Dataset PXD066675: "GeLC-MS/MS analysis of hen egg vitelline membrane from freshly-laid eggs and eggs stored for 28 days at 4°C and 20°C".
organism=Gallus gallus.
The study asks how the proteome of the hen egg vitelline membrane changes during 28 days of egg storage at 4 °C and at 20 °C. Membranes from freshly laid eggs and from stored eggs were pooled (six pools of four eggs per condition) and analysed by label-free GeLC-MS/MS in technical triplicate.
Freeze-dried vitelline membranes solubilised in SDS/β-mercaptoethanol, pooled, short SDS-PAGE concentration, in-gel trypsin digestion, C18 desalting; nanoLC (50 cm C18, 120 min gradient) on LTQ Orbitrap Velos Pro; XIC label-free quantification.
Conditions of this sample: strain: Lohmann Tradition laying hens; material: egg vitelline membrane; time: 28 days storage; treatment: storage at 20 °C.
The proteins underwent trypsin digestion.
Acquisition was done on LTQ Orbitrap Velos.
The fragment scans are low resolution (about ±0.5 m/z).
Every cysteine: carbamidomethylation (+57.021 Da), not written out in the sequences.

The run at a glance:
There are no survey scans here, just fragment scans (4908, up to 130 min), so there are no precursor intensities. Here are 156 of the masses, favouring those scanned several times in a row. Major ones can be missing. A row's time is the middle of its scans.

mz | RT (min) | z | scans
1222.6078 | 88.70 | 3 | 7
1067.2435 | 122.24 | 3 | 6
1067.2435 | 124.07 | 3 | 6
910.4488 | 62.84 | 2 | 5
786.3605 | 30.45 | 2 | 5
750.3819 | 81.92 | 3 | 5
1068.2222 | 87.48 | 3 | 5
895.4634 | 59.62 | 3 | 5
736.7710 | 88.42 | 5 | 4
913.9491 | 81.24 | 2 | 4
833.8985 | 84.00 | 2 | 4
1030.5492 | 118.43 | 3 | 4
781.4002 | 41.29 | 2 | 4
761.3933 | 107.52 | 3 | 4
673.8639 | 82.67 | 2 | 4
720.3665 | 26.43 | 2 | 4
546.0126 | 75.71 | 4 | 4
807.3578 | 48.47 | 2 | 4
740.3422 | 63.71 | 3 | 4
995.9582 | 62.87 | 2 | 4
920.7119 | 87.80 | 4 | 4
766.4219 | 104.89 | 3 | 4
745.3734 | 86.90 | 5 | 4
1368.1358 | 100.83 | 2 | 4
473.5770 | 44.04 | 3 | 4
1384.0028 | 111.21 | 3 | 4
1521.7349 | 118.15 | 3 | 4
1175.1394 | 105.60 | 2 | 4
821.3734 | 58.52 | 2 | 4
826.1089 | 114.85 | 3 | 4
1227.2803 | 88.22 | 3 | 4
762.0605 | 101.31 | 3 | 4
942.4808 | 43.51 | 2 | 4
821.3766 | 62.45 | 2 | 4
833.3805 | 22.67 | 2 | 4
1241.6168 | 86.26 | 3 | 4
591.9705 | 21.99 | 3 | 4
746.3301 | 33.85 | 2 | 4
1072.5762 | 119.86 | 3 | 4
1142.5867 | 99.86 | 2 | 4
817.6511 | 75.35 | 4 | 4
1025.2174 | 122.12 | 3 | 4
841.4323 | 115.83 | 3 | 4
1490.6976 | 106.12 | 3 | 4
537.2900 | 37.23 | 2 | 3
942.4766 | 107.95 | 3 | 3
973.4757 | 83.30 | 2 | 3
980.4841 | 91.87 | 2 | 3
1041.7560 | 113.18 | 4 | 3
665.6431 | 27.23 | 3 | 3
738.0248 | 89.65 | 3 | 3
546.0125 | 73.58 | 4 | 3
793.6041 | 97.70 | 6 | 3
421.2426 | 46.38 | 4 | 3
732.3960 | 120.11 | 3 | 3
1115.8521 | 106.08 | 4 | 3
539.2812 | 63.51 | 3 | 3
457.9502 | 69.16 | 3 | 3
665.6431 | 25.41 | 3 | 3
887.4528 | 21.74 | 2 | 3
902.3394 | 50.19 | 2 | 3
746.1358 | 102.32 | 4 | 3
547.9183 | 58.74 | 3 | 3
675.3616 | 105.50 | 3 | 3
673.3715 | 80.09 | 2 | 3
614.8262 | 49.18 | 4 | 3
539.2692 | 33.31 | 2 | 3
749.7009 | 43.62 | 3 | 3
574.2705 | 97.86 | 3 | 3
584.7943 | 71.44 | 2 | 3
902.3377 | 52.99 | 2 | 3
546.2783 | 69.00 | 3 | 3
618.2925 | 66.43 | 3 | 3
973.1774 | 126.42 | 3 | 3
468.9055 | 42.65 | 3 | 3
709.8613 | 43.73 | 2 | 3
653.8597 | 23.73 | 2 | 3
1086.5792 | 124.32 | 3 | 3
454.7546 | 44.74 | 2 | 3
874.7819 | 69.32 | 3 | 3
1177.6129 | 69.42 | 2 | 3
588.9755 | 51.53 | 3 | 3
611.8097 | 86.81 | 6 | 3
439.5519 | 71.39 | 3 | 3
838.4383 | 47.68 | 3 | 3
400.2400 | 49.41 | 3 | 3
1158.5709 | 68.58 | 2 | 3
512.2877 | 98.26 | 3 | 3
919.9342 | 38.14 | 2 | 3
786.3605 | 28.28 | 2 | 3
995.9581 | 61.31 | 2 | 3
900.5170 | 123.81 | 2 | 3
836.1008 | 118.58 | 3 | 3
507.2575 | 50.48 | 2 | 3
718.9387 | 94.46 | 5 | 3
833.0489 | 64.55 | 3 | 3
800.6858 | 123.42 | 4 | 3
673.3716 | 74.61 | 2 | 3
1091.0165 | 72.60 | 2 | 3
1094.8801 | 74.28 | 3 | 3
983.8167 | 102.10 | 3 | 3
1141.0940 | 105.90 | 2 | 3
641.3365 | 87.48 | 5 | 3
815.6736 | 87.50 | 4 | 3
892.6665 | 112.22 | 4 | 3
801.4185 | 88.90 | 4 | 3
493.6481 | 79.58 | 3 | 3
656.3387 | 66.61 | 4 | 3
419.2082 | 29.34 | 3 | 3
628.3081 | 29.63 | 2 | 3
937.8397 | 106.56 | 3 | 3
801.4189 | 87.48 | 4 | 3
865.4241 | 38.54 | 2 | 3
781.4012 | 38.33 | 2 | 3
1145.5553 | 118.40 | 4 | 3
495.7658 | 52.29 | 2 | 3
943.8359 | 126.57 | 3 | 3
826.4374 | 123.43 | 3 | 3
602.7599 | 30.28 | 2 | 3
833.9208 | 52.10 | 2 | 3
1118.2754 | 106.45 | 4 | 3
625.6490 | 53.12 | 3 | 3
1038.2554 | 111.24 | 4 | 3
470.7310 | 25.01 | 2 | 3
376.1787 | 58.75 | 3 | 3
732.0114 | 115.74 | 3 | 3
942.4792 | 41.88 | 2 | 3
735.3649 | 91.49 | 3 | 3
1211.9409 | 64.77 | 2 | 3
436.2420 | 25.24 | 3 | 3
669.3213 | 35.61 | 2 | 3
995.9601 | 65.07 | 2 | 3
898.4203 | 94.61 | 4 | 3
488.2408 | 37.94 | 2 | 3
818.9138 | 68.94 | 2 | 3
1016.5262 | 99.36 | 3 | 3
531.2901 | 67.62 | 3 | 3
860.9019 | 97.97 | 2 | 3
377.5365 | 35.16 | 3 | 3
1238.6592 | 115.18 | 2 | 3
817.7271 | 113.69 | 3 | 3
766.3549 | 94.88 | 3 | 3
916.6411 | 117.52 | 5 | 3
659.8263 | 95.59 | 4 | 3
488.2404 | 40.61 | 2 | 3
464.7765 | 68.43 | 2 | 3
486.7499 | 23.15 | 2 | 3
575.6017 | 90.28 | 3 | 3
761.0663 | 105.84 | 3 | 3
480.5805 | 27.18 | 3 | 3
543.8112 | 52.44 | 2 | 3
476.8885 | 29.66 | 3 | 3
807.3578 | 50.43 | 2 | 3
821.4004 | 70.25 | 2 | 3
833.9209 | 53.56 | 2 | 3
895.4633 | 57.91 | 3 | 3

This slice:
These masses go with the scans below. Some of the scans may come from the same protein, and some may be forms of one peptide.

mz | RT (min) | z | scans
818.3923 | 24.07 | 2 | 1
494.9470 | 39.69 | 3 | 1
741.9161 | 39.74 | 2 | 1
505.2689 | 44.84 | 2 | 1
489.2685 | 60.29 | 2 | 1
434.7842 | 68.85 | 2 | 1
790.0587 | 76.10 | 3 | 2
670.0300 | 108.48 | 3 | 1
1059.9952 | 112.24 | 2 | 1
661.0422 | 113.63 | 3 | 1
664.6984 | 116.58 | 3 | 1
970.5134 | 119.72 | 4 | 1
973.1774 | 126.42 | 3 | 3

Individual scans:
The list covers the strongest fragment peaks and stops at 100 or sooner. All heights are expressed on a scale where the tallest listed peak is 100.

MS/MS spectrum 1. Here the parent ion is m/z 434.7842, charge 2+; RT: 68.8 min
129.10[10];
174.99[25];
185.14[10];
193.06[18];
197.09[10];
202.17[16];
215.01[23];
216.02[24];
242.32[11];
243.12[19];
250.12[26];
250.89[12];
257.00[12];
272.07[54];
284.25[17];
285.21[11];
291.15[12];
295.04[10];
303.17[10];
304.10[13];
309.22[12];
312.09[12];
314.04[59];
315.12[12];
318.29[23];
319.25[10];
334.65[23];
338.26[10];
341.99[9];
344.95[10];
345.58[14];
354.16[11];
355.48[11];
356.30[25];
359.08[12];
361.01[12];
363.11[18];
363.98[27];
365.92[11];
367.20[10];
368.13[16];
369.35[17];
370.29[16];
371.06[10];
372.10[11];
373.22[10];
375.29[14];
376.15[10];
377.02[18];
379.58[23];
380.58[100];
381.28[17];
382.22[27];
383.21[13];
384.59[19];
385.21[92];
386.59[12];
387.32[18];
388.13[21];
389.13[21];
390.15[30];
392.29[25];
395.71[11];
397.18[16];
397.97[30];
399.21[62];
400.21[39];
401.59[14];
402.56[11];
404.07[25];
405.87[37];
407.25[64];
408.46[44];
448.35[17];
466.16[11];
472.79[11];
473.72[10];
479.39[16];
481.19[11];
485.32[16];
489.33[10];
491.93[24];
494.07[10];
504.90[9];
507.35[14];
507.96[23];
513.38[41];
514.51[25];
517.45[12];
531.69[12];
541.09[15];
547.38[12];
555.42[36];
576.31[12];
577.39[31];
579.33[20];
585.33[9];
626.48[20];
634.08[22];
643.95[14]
Match: ELLKIPR [99%]
Source protein: Uromodulin (UMOD, A0A8V0ZX78)
Assigned peaks:
174.99: y1+
272.07: y2+
385.21: y3+
513.38: y4+
626.48: y5+
314.04: y5++
243.12: b2+
356.30: b3+
338.26: b3-H2O+
215.01: a2+

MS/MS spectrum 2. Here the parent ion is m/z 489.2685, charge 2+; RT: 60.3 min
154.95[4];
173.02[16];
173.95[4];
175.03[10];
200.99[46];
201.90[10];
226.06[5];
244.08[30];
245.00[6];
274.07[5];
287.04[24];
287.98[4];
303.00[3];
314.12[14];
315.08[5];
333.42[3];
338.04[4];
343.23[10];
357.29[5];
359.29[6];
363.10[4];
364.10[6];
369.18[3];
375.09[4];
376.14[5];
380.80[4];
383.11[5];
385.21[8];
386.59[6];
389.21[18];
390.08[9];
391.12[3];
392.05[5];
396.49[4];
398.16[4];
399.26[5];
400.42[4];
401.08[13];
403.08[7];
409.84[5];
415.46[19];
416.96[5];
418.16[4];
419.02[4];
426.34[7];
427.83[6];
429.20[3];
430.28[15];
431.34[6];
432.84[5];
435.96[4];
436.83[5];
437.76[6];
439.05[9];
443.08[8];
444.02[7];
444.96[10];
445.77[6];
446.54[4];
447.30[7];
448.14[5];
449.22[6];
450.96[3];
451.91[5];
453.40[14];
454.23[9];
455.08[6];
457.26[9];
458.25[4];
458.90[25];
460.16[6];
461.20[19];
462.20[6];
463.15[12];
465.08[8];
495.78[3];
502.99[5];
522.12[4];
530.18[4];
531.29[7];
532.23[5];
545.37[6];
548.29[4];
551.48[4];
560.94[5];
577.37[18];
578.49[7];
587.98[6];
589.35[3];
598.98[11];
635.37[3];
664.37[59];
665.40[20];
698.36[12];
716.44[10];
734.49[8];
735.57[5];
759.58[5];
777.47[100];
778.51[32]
Match: AELSFSVPK [99%]
Source protein: Alpha-2-macroglobulin like 1 (A2ML1, A0A8V0ZQ48)
Assigned peaks:
244.08: y2+
343.23: y3+
430.28: y4+
577.37: y5+
664.37: y6+
777.47: y7+
389.21: y7++
200.99: b2+
314.12: b3+
401.08: b4+
548.29: b5+
635.37: b6+
716.44: b7-H2O+
173.02: a2+
431.34: y4+ M+1
578.49: y5+ M+1
665.40: y6+ M+1
778.51: y7+ M+1

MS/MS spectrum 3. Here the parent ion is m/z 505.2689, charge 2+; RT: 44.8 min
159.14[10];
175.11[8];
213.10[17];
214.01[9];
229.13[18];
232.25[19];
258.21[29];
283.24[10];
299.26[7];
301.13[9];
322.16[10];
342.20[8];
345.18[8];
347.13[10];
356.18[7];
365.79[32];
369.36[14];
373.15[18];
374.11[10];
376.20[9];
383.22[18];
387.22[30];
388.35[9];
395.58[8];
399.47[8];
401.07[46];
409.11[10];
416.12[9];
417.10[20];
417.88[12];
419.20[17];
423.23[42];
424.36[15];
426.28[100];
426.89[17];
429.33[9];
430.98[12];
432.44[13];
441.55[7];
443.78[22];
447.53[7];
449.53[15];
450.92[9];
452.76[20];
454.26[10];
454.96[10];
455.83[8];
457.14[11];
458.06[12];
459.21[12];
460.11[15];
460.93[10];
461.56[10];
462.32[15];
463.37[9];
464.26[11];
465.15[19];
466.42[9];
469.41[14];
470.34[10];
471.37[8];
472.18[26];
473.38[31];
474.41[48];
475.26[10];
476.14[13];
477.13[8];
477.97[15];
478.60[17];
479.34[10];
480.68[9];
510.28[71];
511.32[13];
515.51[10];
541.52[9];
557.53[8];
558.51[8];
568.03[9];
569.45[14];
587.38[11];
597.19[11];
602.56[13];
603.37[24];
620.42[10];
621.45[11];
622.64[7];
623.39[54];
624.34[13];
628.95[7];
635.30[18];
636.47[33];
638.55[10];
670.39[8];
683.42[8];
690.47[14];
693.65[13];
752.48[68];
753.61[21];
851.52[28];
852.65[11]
Match: SAVEISTFR [99%]
Source protein: Agrin (AGRN, P31696)
Assigned peaks:
175.11: y1+
322.16: y2+
423.23: y3+
510.28: y4+
623.39: y5+
752.48: y6+
851.52: y7+
426.28: y7++
159.14: b2+
258.21: b3+
387.22: b4+
587.38: b6+
670.39: b7-H2O+
388.35: b4+ M+1
424.36: y3+ M+1
511.32: y4+ M+1
624.34: y5+ M+1
753.61: y6+ M+1
852.65: y7+ M+1

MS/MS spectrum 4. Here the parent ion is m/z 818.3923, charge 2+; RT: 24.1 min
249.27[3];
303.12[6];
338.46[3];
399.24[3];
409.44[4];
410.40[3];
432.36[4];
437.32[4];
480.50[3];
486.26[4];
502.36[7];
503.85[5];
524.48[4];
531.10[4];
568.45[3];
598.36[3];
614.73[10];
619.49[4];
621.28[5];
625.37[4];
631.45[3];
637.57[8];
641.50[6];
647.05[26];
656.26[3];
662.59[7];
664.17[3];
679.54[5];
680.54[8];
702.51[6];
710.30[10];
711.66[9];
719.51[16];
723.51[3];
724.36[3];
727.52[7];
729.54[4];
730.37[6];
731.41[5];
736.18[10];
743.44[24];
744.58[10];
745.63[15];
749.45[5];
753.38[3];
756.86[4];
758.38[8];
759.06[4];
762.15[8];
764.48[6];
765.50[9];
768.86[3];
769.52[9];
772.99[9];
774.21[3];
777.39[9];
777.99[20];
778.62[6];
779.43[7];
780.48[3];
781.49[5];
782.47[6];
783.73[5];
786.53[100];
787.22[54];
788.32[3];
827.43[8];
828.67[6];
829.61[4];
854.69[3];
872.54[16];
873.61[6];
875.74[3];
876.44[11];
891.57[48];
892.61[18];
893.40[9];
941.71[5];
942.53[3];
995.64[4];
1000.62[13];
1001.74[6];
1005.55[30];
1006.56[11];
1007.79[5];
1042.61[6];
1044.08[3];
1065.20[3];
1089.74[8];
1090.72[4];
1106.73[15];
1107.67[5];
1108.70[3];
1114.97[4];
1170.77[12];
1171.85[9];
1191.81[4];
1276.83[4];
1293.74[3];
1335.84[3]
Match: LTEWTNPNTM[+15.9949]EKR [70%]; or LTEWTNP[+15.9949]NTMEKR [20%]
The peaks do not settle the modification site.
Source protein: Ovalbumin-related protein X (SERPINB14C) (OVALX, A0A8V0YAS0)
Assigned peaks, taking the likeliest candidate:
432.36: y3+
680.54: y5+
891.57: y7+
1005.55: y8+
1106.73: y9+
647.05: y10++
711.66: y11++
762.15: y12++
631.45: b5+
745.63: b6+
727.52: b6-H2O+
502.36: a4+
892.61: y7+ M+1
1006.56: y8+ M+1
1107.67: y9+ M+1

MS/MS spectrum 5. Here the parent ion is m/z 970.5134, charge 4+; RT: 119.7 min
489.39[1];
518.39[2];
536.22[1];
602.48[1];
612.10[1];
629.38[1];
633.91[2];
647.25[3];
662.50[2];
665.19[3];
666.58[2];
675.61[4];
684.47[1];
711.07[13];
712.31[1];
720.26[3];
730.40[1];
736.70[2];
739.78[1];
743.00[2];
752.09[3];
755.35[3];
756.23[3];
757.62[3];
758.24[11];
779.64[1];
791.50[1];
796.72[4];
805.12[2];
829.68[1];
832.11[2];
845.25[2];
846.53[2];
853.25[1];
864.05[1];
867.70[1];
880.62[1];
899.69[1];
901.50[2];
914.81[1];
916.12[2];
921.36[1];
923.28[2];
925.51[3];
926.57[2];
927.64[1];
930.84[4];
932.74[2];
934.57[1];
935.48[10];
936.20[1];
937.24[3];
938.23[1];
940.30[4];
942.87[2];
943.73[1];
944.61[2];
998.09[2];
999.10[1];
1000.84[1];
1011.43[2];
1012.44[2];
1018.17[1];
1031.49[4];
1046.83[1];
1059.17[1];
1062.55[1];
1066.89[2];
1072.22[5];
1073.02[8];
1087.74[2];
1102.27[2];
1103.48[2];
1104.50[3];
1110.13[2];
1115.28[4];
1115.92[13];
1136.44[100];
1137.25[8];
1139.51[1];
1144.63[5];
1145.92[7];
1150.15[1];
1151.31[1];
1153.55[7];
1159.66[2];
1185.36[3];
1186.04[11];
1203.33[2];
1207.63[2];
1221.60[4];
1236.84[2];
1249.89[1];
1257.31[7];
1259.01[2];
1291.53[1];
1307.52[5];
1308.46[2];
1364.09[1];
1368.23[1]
Match: TASYLEPYDLLTAAVPITDTLYVM[+15.9949]LKIEGQHQLR [90%]
Source protein: Uromodulin (UMOD, A0A8V0ZX78)
Assigned peaks:
1136.44: y19++
758.24: y19+++
1186.04: y20++
665.19: b6+
925.51: b8+
1153.55: b10+
647.25: b6-H2O+
711.07: b13-H2O++

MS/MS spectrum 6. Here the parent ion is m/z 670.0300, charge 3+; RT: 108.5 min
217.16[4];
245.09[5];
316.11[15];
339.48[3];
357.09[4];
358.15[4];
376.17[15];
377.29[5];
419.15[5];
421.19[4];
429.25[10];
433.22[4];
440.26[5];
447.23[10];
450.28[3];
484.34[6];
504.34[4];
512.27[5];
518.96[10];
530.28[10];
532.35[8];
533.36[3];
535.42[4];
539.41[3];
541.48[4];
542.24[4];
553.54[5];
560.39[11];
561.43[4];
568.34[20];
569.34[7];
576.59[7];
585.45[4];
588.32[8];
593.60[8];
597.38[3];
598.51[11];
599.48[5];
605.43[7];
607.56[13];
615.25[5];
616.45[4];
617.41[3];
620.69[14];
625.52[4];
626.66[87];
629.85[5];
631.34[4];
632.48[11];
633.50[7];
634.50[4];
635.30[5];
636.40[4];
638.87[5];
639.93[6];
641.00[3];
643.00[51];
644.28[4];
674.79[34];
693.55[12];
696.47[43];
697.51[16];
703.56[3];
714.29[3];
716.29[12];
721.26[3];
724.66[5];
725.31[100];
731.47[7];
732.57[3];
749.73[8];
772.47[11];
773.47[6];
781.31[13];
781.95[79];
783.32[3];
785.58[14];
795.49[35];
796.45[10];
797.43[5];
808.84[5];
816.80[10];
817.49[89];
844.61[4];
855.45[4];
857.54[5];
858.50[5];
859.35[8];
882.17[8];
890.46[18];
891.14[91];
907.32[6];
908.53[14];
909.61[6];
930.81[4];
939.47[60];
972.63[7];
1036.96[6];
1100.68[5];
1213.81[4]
Match: MPFALTPVDKLVQFM[+15.9949]VR [99%]
Source protein: Uromodulin (UMOD, A0A8V0ZX78)
Assigned peaks:
421.19: y3+
568.34: y4+
696.47: y5+
795.49: y6+
908.53: y7+
518.96: y8++
674.79: y11++
725.31: y12++
781.31: y13++
939.47: y16++
626.66: y16+++
376.17: b3+
447.23: b4+
560.39: b5+
857.54: b8+
972.63: b9+
1100.68: b10+
1213.81: b11+
607.56: b11++
772.47: y13-H2O++
598.51: b11-H2O++
785.58: b14-H2O++
532.35: a5+
429.25: b4-H2O+ or b8++
890.46: y15++ or y7-H2O+
377.29: b3+ M+1
561.43: b5+ M+1
569.34: y4+ M+1
697.51: y5+ M+1
796.45: y6+ M+1
909.61: y7+ M+1

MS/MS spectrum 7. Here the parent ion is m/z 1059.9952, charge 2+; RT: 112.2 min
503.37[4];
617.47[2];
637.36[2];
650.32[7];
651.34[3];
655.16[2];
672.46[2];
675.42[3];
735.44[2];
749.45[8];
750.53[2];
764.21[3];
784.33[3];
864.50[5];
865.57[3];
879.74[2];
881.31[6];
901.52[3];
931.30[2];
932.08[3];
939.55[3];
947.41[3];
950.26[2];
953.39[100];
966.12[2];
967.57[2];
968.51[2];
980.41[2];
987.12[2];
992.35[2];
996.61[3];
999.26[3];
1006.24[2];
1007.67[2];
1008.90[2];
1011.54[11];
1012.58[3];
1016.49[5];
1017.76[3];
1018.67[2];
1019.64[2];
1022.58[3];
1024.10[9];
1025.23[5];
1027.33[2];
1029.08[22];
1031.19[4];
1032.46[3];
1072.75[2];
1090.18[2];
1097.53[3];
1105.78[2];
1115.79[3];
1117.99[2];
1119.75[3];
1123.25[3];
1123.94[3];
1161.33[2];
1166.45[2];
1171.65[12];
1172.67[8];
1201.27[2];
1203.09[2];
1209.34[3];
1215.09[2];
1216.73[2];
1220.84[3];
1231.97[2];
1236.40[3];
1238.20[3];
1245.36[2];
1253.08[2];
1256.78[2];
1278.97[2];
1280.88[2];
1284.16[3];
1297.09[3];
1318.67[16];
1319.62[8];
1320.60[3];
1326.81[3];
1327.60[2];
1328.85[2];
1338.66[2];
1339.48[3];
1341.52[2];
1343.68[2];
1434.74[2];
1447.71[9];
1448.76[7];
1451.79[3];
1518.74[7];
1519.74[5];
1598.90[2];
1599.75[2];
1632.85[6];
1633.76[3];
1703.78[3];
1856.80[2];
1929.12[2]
Match: GSISAANAEFCFDVFNELK [99%]
Source protein: Ovalbumin-related protein X (SERPINB14C) (OVALX, A0A8V0YAS0)
Assigned peaks:
503.37: y4+
650.32: y5+
749.45: y6+
864.50: y7+
1011.54: y8+
1171.65: y9+
1318.67: y10+
1447.71: y11+
1518.74: y12+
1632.85: y13+
1703.78: y14+
672.46: b8+
784.33: b9-NH3+
651.34: y5+ M+1
750.53: y6+ M+1
865.57: y7+ M+1
1012.58: y8+ M+1
1172.67: y9+ M+1
1319.62: y10+ M+1
1448.76: y11+ M+1
1519.74: y12+ M+1
1633.76: y13+ M+1

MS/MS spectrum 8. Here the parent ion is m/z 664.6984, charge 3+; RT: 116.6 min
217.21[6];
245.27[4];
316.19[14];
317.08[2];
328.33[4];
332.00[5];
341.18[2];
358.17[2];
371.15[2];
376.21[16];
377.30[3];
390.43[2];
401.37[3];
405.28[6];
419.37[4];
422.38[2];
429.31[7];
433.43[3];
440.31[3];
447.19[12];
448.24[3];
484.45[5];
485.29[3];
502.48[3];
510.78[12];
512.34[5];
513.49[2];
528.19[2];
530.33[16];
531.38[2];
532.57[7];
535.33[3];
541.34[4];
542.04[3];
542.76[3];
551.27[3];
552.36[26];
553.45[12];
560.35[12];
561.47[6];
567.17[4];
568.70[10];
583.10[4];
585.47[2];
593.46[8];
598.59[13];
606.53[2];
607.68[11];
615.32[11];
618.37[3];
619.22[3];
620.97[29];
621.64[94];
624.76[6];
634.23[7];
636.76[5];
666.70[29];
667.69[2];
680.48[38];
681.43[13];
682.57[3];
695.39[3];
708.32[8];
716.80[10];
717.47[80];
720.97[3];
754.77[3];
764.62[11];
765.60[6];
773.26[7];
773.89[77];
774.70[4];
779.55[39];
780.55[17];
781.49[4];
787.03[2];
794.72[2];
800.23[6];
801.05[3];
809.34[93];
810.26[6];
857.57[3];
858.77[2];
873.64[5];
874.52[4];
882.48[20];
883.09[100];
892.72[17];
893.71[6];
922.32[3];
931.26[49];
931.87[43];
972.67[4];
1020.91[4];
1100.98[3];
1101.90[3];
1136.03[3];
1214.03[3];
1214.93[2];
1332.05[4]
Against scan 6, the neutral mass is about 15.99 Da lighter. Recurring here: that scan's b3+, b4+, b5+, b8+, b9+ and b11++. Moved by the same mass: that scan's y3+ to 405.28, y4+ to 552.36, y5+ to 680.48, y6+ to 779.55, y7+ to 892.72.
Match: MPFALTPVDKLVQFMVR [99%]
Source protein: Uromodulin (UMOD, A0A8V0ZX78)
Assigned peaks:
405.28: y3+
552.36: y4+
680.48: y5+
779.55: y6+
892.72: y7+
510.78: y8++
568.70: y9++
666.70: y11++
716.80: y12++
773.89: y13++
809.34: y14++
882.48: y15++
931.26: y16++
376.21: b3+
447.19: b4+
560.35: b5+
857.57: b8+
972.67: b9+
607.68: b11++
720.97: b13++
764.62: y13-H2O++
358.17: b3-H2O+
598.59: b11-H2O++
377.30: b3+ M+1
448.24: b4+ M+1
553.45: y4+ M+1
561.47: b5+ M+1
681.43: y5+ M+1
780.55: y6+ M+1
893.71: y7+ M+1

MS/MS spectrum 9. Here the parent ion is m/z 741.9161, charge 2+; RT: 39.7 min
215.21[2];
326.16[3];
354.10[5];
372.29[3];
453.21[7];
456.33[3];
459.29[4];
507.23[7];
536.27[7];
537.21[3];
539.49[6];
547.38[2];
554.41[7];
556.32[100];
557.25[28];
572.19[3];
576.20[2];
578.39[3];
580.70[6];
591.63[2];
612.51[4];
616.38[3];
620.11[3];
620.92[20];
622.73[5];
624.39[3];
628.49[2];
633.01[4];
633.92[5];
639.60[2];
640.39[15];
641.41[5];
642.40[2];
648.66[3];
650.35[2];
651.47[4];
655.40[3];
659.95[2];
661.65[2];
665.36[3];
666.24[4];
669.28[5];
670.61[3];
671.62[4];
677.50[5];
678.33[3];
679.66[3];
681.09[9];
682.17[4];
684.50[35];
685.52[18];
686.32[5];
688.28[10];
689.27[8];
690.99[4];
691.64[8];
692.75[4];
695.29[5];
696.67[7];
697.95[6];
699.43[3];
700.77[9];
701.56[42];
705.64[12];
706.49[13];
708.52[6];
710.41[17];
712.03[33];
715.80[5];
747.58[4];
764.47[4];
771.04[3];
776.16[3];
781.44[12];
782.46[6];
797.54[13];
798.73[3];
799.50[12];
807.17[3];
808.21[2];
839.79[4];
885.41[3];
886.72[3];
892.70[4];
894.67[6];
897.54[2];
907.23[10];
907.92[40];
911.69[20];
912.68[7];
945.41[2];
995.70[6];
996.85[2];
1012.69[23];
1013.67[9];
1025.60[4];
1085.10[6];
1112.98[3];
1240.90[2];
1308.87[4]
Match: EIEVTNLKPGQVR [99%]
Source protein: Alpha-2-macroglobulin like 1 (A2ML1, A0A8V0ZQ48)
Assigned peaks:
459.29: y4+
556.32: y5+
684.50: y6+
797.54: y7+
911.69: y8+
1012.69: y9+
620.92: y11++
372.29: b3+
799.50: b7+
1308.87: b12+
453.21: b4-H2O+
554.41: b5-H2O+
781.44: b7-H2O+
215.21: a2+
557.25: y5+ M+1
685.52: y6+ M+1
798.73: y7+ M+1
912.68: y8+ M+1
1013.67: y9+ M+1

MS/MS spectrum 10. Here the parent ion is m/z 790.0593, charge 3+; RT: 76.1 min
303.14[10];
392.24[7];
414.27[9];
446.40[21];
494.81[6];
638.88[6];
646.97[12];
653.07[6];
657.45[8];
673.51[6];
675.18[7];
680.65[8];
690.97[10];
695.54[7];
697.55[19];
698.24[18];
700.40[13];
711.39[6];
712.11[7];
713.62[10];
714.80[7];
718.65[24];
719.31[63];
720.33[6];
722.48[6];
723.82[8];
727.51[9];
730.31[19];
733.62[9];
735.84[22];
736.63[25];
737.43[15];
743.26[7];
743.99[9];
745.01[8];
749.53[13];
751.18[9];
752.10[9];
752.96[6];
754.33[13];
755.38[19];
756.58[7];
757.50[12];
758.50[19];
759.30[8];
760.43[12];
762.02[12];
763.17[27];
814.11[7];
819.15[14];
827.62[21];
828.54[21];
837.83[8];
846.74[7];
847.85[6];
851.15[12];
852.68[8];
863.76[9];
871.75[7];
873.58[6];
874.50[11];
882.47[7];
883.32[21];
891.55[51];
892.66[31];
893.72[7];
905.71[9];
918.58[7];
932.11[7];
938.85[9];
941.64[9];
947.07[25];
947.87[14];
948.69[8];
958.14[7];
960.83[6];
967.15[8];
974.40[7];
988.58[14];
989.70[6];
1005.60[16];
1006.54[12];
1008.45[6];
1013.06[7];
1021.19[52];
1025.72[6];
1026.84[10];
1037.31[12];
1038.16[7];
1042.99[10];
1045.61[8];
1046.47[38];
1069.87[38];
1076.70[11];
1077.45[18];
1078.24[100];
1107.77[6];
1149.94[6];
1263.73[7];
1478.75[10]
Match: TINFEKLTEWTNPNTM[+15.9949]EKR [45%]; or TINFEKLTEWTNP[+15.9949]NTMEKR [30%]
The peaks do not settle the modification site.
Source protein: Ovalbumin-related protein X (SERPINB14C) (OVALX, A0A8V0YAS0), if the peptide is right
Assigned peaks, taking the likeliest candidate:
891.55: y7+
446.40: y7++
1005.60: y8+
646.97: y10++
711.39: y11++
762.02: y12++
882.47: y14++
947.07: y15++
1077.45: y17++
733.62: b6+
846.74: b7+
1076.70: b9+
414.27: y3-H2O+
874.50: y7-NH3+
988.58: y8-NH3+
828.54: b7-H2O+
680.65: y5+ or y16+++
892.66: y7+ M+1
989.70: y8-NH3+ M+1
1006.54: y8+ M+1

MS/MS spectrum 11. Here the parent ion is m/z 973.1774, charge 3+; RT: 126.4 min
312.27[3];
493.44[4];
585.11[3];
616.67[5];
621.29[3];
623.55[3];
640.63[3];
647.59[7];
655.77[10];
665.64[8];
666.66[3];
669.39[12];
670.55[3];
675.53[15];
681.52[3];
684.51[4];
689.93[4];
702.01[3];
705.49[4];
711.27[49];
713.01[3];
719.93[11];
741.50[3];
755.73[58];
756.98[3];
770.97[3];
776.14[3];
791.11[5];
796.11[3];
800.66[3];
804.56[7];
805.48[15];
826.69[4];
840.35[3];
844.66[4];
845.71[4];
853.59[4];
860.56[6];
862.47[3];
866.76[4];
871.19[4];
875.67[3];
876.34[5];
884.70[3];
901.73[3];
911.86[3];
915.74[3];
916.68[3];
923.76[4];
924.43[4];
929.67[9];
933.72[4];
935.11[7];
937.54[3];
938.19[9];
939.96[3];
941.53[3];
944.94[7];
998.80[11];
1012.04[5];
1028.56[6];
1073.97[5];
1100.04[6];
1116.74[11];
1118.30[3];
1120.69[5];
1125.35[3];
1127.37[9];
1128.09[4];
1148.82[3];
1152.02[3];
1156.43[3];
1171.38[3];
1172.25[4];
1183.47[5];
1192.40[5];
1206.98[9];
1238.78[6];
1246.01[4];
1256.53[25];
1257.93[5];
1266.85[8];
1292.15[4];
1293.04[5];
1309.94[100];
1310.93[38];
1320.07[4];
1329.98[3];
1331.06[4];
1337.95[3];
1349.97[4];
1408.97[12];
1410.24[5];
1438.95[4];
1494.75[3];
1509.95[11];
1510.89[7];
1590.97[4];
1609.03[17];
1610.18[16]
Match: TASYLEPYDLLTAAVPITDTLYVM[+15.9949]LK [90%]
Source protein: Uromodulin (UMOD, A0A8V0ZX78)
Assigned peaks:
669.39: y5+
998.80: y8+
1309.94: y11+
655.77: y11++
1408.97: y12+
776.14: y14++
826.69: y15++
1127.37: y20++
665.64: b6+
1266.85: b11+
1438.95: b13+
719.93: b13++
1509.95: b14+
755.73: b14++
1609.03: b15+
853.59: b16++
1125.35: b21++
1206.98: b22++
1256.53: b23++
711.27: b13-H2O++
1590.97: b15-H2O+
666.66: b6+ M+1
670.55: y5+ M+1
1310.93: y11+ M+1
1510.89: b14+ M+1
1610.18: b15+ M+1

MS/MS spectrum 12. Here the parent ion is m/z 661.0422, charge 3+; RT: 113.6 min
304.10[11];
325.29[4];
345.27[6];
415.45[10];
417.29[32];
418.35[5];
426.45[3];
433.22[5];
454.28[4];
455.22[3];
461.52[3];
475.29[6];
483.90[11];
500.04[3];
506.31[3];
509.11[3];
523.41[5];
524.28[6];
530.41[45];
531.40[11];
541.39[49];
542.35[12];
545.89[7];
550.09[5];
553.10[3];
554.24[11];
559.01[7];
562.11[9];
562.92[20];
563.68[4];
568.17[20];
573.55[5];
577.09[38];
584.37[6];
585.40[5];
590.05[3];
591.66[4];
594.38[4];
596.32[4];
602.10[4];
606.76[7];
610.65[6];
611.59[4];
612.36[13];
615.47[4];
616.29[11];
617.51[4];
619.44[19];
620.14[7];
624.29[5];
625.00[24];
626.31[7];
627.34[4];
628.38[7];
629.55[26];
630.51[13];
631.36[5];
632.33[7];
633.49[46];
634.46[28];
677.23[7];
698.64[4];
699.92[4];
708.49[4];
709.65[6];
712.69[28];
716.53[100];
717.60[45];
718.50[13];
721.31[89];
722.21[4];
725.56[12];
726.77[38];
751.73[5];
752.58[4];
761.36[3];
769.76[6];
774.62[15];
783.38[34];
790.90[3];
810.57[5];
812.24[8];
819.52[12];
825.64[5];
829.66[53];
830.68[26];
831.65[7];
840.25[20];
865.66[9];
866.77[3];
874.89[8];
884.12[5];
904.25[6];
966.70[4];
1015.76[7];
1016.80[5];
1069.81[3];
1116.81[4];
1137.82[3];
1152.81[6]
Match: SKEPVPLNTWISVLLER [99%]
Source protein: Agrin (AGRN, P31696)
Assigned peaks:
304.10: y2+
417.29: y3+
530.41: y4+
629.55: y5+
716.53: y6+
829.66: y7+
415.45: y7++
1015.76: y8+
1116.81: y9+
559.01: y9++
616.29: y10++
721.31: y12++
345.27: b3+
541.39: b5+
865.66: b8+
966.70: b9+
483.90: b9++
577.09: b10++
633.49: b11++
726.77: b13++
783.38: b14++
612.36: y5-NH3+
523.41: b5-H2O+
418.35: y3+ M+1
531.40: y4+ M+1
542.35: b5+ M+1
630.51: y5+ M+1
717.60: y6+ M+1
830.68: y7+ M+1
866.77: b8+ M+1
1016.80: y8+ M+1

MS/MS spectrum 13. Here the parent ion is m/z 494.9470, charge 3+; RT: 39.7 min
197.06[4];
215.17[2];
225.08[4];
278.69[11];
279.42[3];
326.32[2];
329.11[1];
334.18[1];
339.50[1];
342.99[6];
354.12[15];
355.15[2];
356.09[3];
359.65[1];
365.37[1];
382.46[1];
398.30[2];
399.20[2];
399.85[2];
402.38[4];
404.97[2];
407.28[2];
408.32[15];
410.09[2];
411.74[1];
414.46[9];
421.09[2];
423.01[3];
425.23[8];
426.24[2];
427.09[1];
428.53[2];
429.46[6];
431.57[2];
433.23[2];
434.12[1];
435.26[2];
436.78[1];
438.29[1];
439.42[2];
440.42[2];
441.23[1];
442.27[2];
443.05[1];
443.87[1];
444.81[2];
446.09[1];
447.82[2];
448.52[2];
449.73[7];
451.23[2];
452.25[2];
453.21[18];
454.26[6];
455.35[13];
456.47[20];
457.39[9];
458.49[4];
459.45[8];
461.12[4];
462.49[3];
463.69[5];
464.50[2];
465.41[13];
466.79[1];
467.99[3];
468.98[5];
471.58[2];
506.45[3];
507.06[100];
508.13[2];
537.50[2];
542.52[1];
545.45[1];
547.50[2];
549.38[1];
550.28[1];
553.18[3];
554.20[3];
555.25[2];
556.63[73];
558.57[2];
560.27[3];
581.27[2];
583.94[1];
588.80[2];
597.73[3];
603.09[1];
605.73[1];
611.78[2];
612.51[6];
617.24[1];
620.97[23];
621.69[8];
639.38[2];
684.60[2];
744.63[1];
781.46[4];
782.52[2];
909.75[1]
Match: EIEVTNLKPGQVR [99%]
Source protein: Alpha-2-macroglobulin like 1 (A2ML1, A0A8V0ZQ48)
Assigned peaks:
402.38: y3+
459.45: y4+
278.69: y5++
342.99: y6++
456.47: y8++
507.06: y9++
620.97: y11++
414.46: y11+++
354.12: b3-H2O+
453.21: b4-H2O+
455.35: b8-H2O++
556.63: y10++ or y5+
355.15: b3-H2O+ M+1
454.26: b4-H2O+ M+1

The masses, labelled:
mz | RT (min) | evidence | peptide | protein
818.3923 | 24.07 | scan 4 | LTEWTNPNTM[+15.9949]EKR (site uncertain) | OVALX
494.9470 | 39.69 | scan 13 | EIEVTNLKPGQVR | A2ML1
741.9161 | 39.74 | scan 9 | EIEVTNLKPGQVR | A2ML1
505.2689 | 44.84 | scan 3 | SAVEISTFR | AGRN
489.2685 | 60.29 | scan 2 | AELSFSVPK | A2ML1
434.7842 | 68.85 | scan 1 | ELLKIPR | UMOD
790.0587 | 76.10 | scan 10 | TINFEKLTEWTNPNTM[+15.9949]EKR (only a guess) | OVALX, if the peptide is right
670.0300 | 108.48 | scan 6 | MPFALTPVDKLVQFM[+15.9949]VR | UMOD
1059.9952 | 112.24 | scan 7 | GSISAANAEFCFDVFNELK | OVALX
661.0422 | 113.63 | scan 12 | SKEPVPLNTWISVLLER | AGRN
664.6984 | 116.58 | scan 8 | MPFALTPVDKLVQFMVR | UMOD
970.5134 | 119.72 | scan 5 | TASYLEPYDLLTAAVPITDTLYVM[+15.9949]LKIEGQHQLR | UMOD
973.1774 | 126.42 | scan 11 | TASYLEPYDLLTAAVPITDTLYVM[+15.9949]LK | UMOD

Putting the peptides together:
- Scans 1, 5, 6, 8 and 11: 4 peptides of Uromodulin (UMOD, A0A8V0ZX78). These scans cover residues 103-109, 194-210 and 223-256 of its 419 residues.
- Scans 2, 9 and 13: 2 peptides of Alpha-2-macroglobulin like 1 (A2ML1, A0A8V0ZQ48). These scans cover residues 141-149 and 996-1008 of its 1028 residues.
- Scans 3 and 12: 2 peptides of Agrin (AGRN, P31696). These scans cover residues 1729-1745 and 1824-1832 of its 2081 residues.
- Scans 4 and 7: 2 peptides of Ovalbumin-related protein X (SERPINB14C) (OVALX, A0A8V0YAS0). These scans cover residues 56-74 and 324-336 of its 447 residues. Scan 10 may belong here too.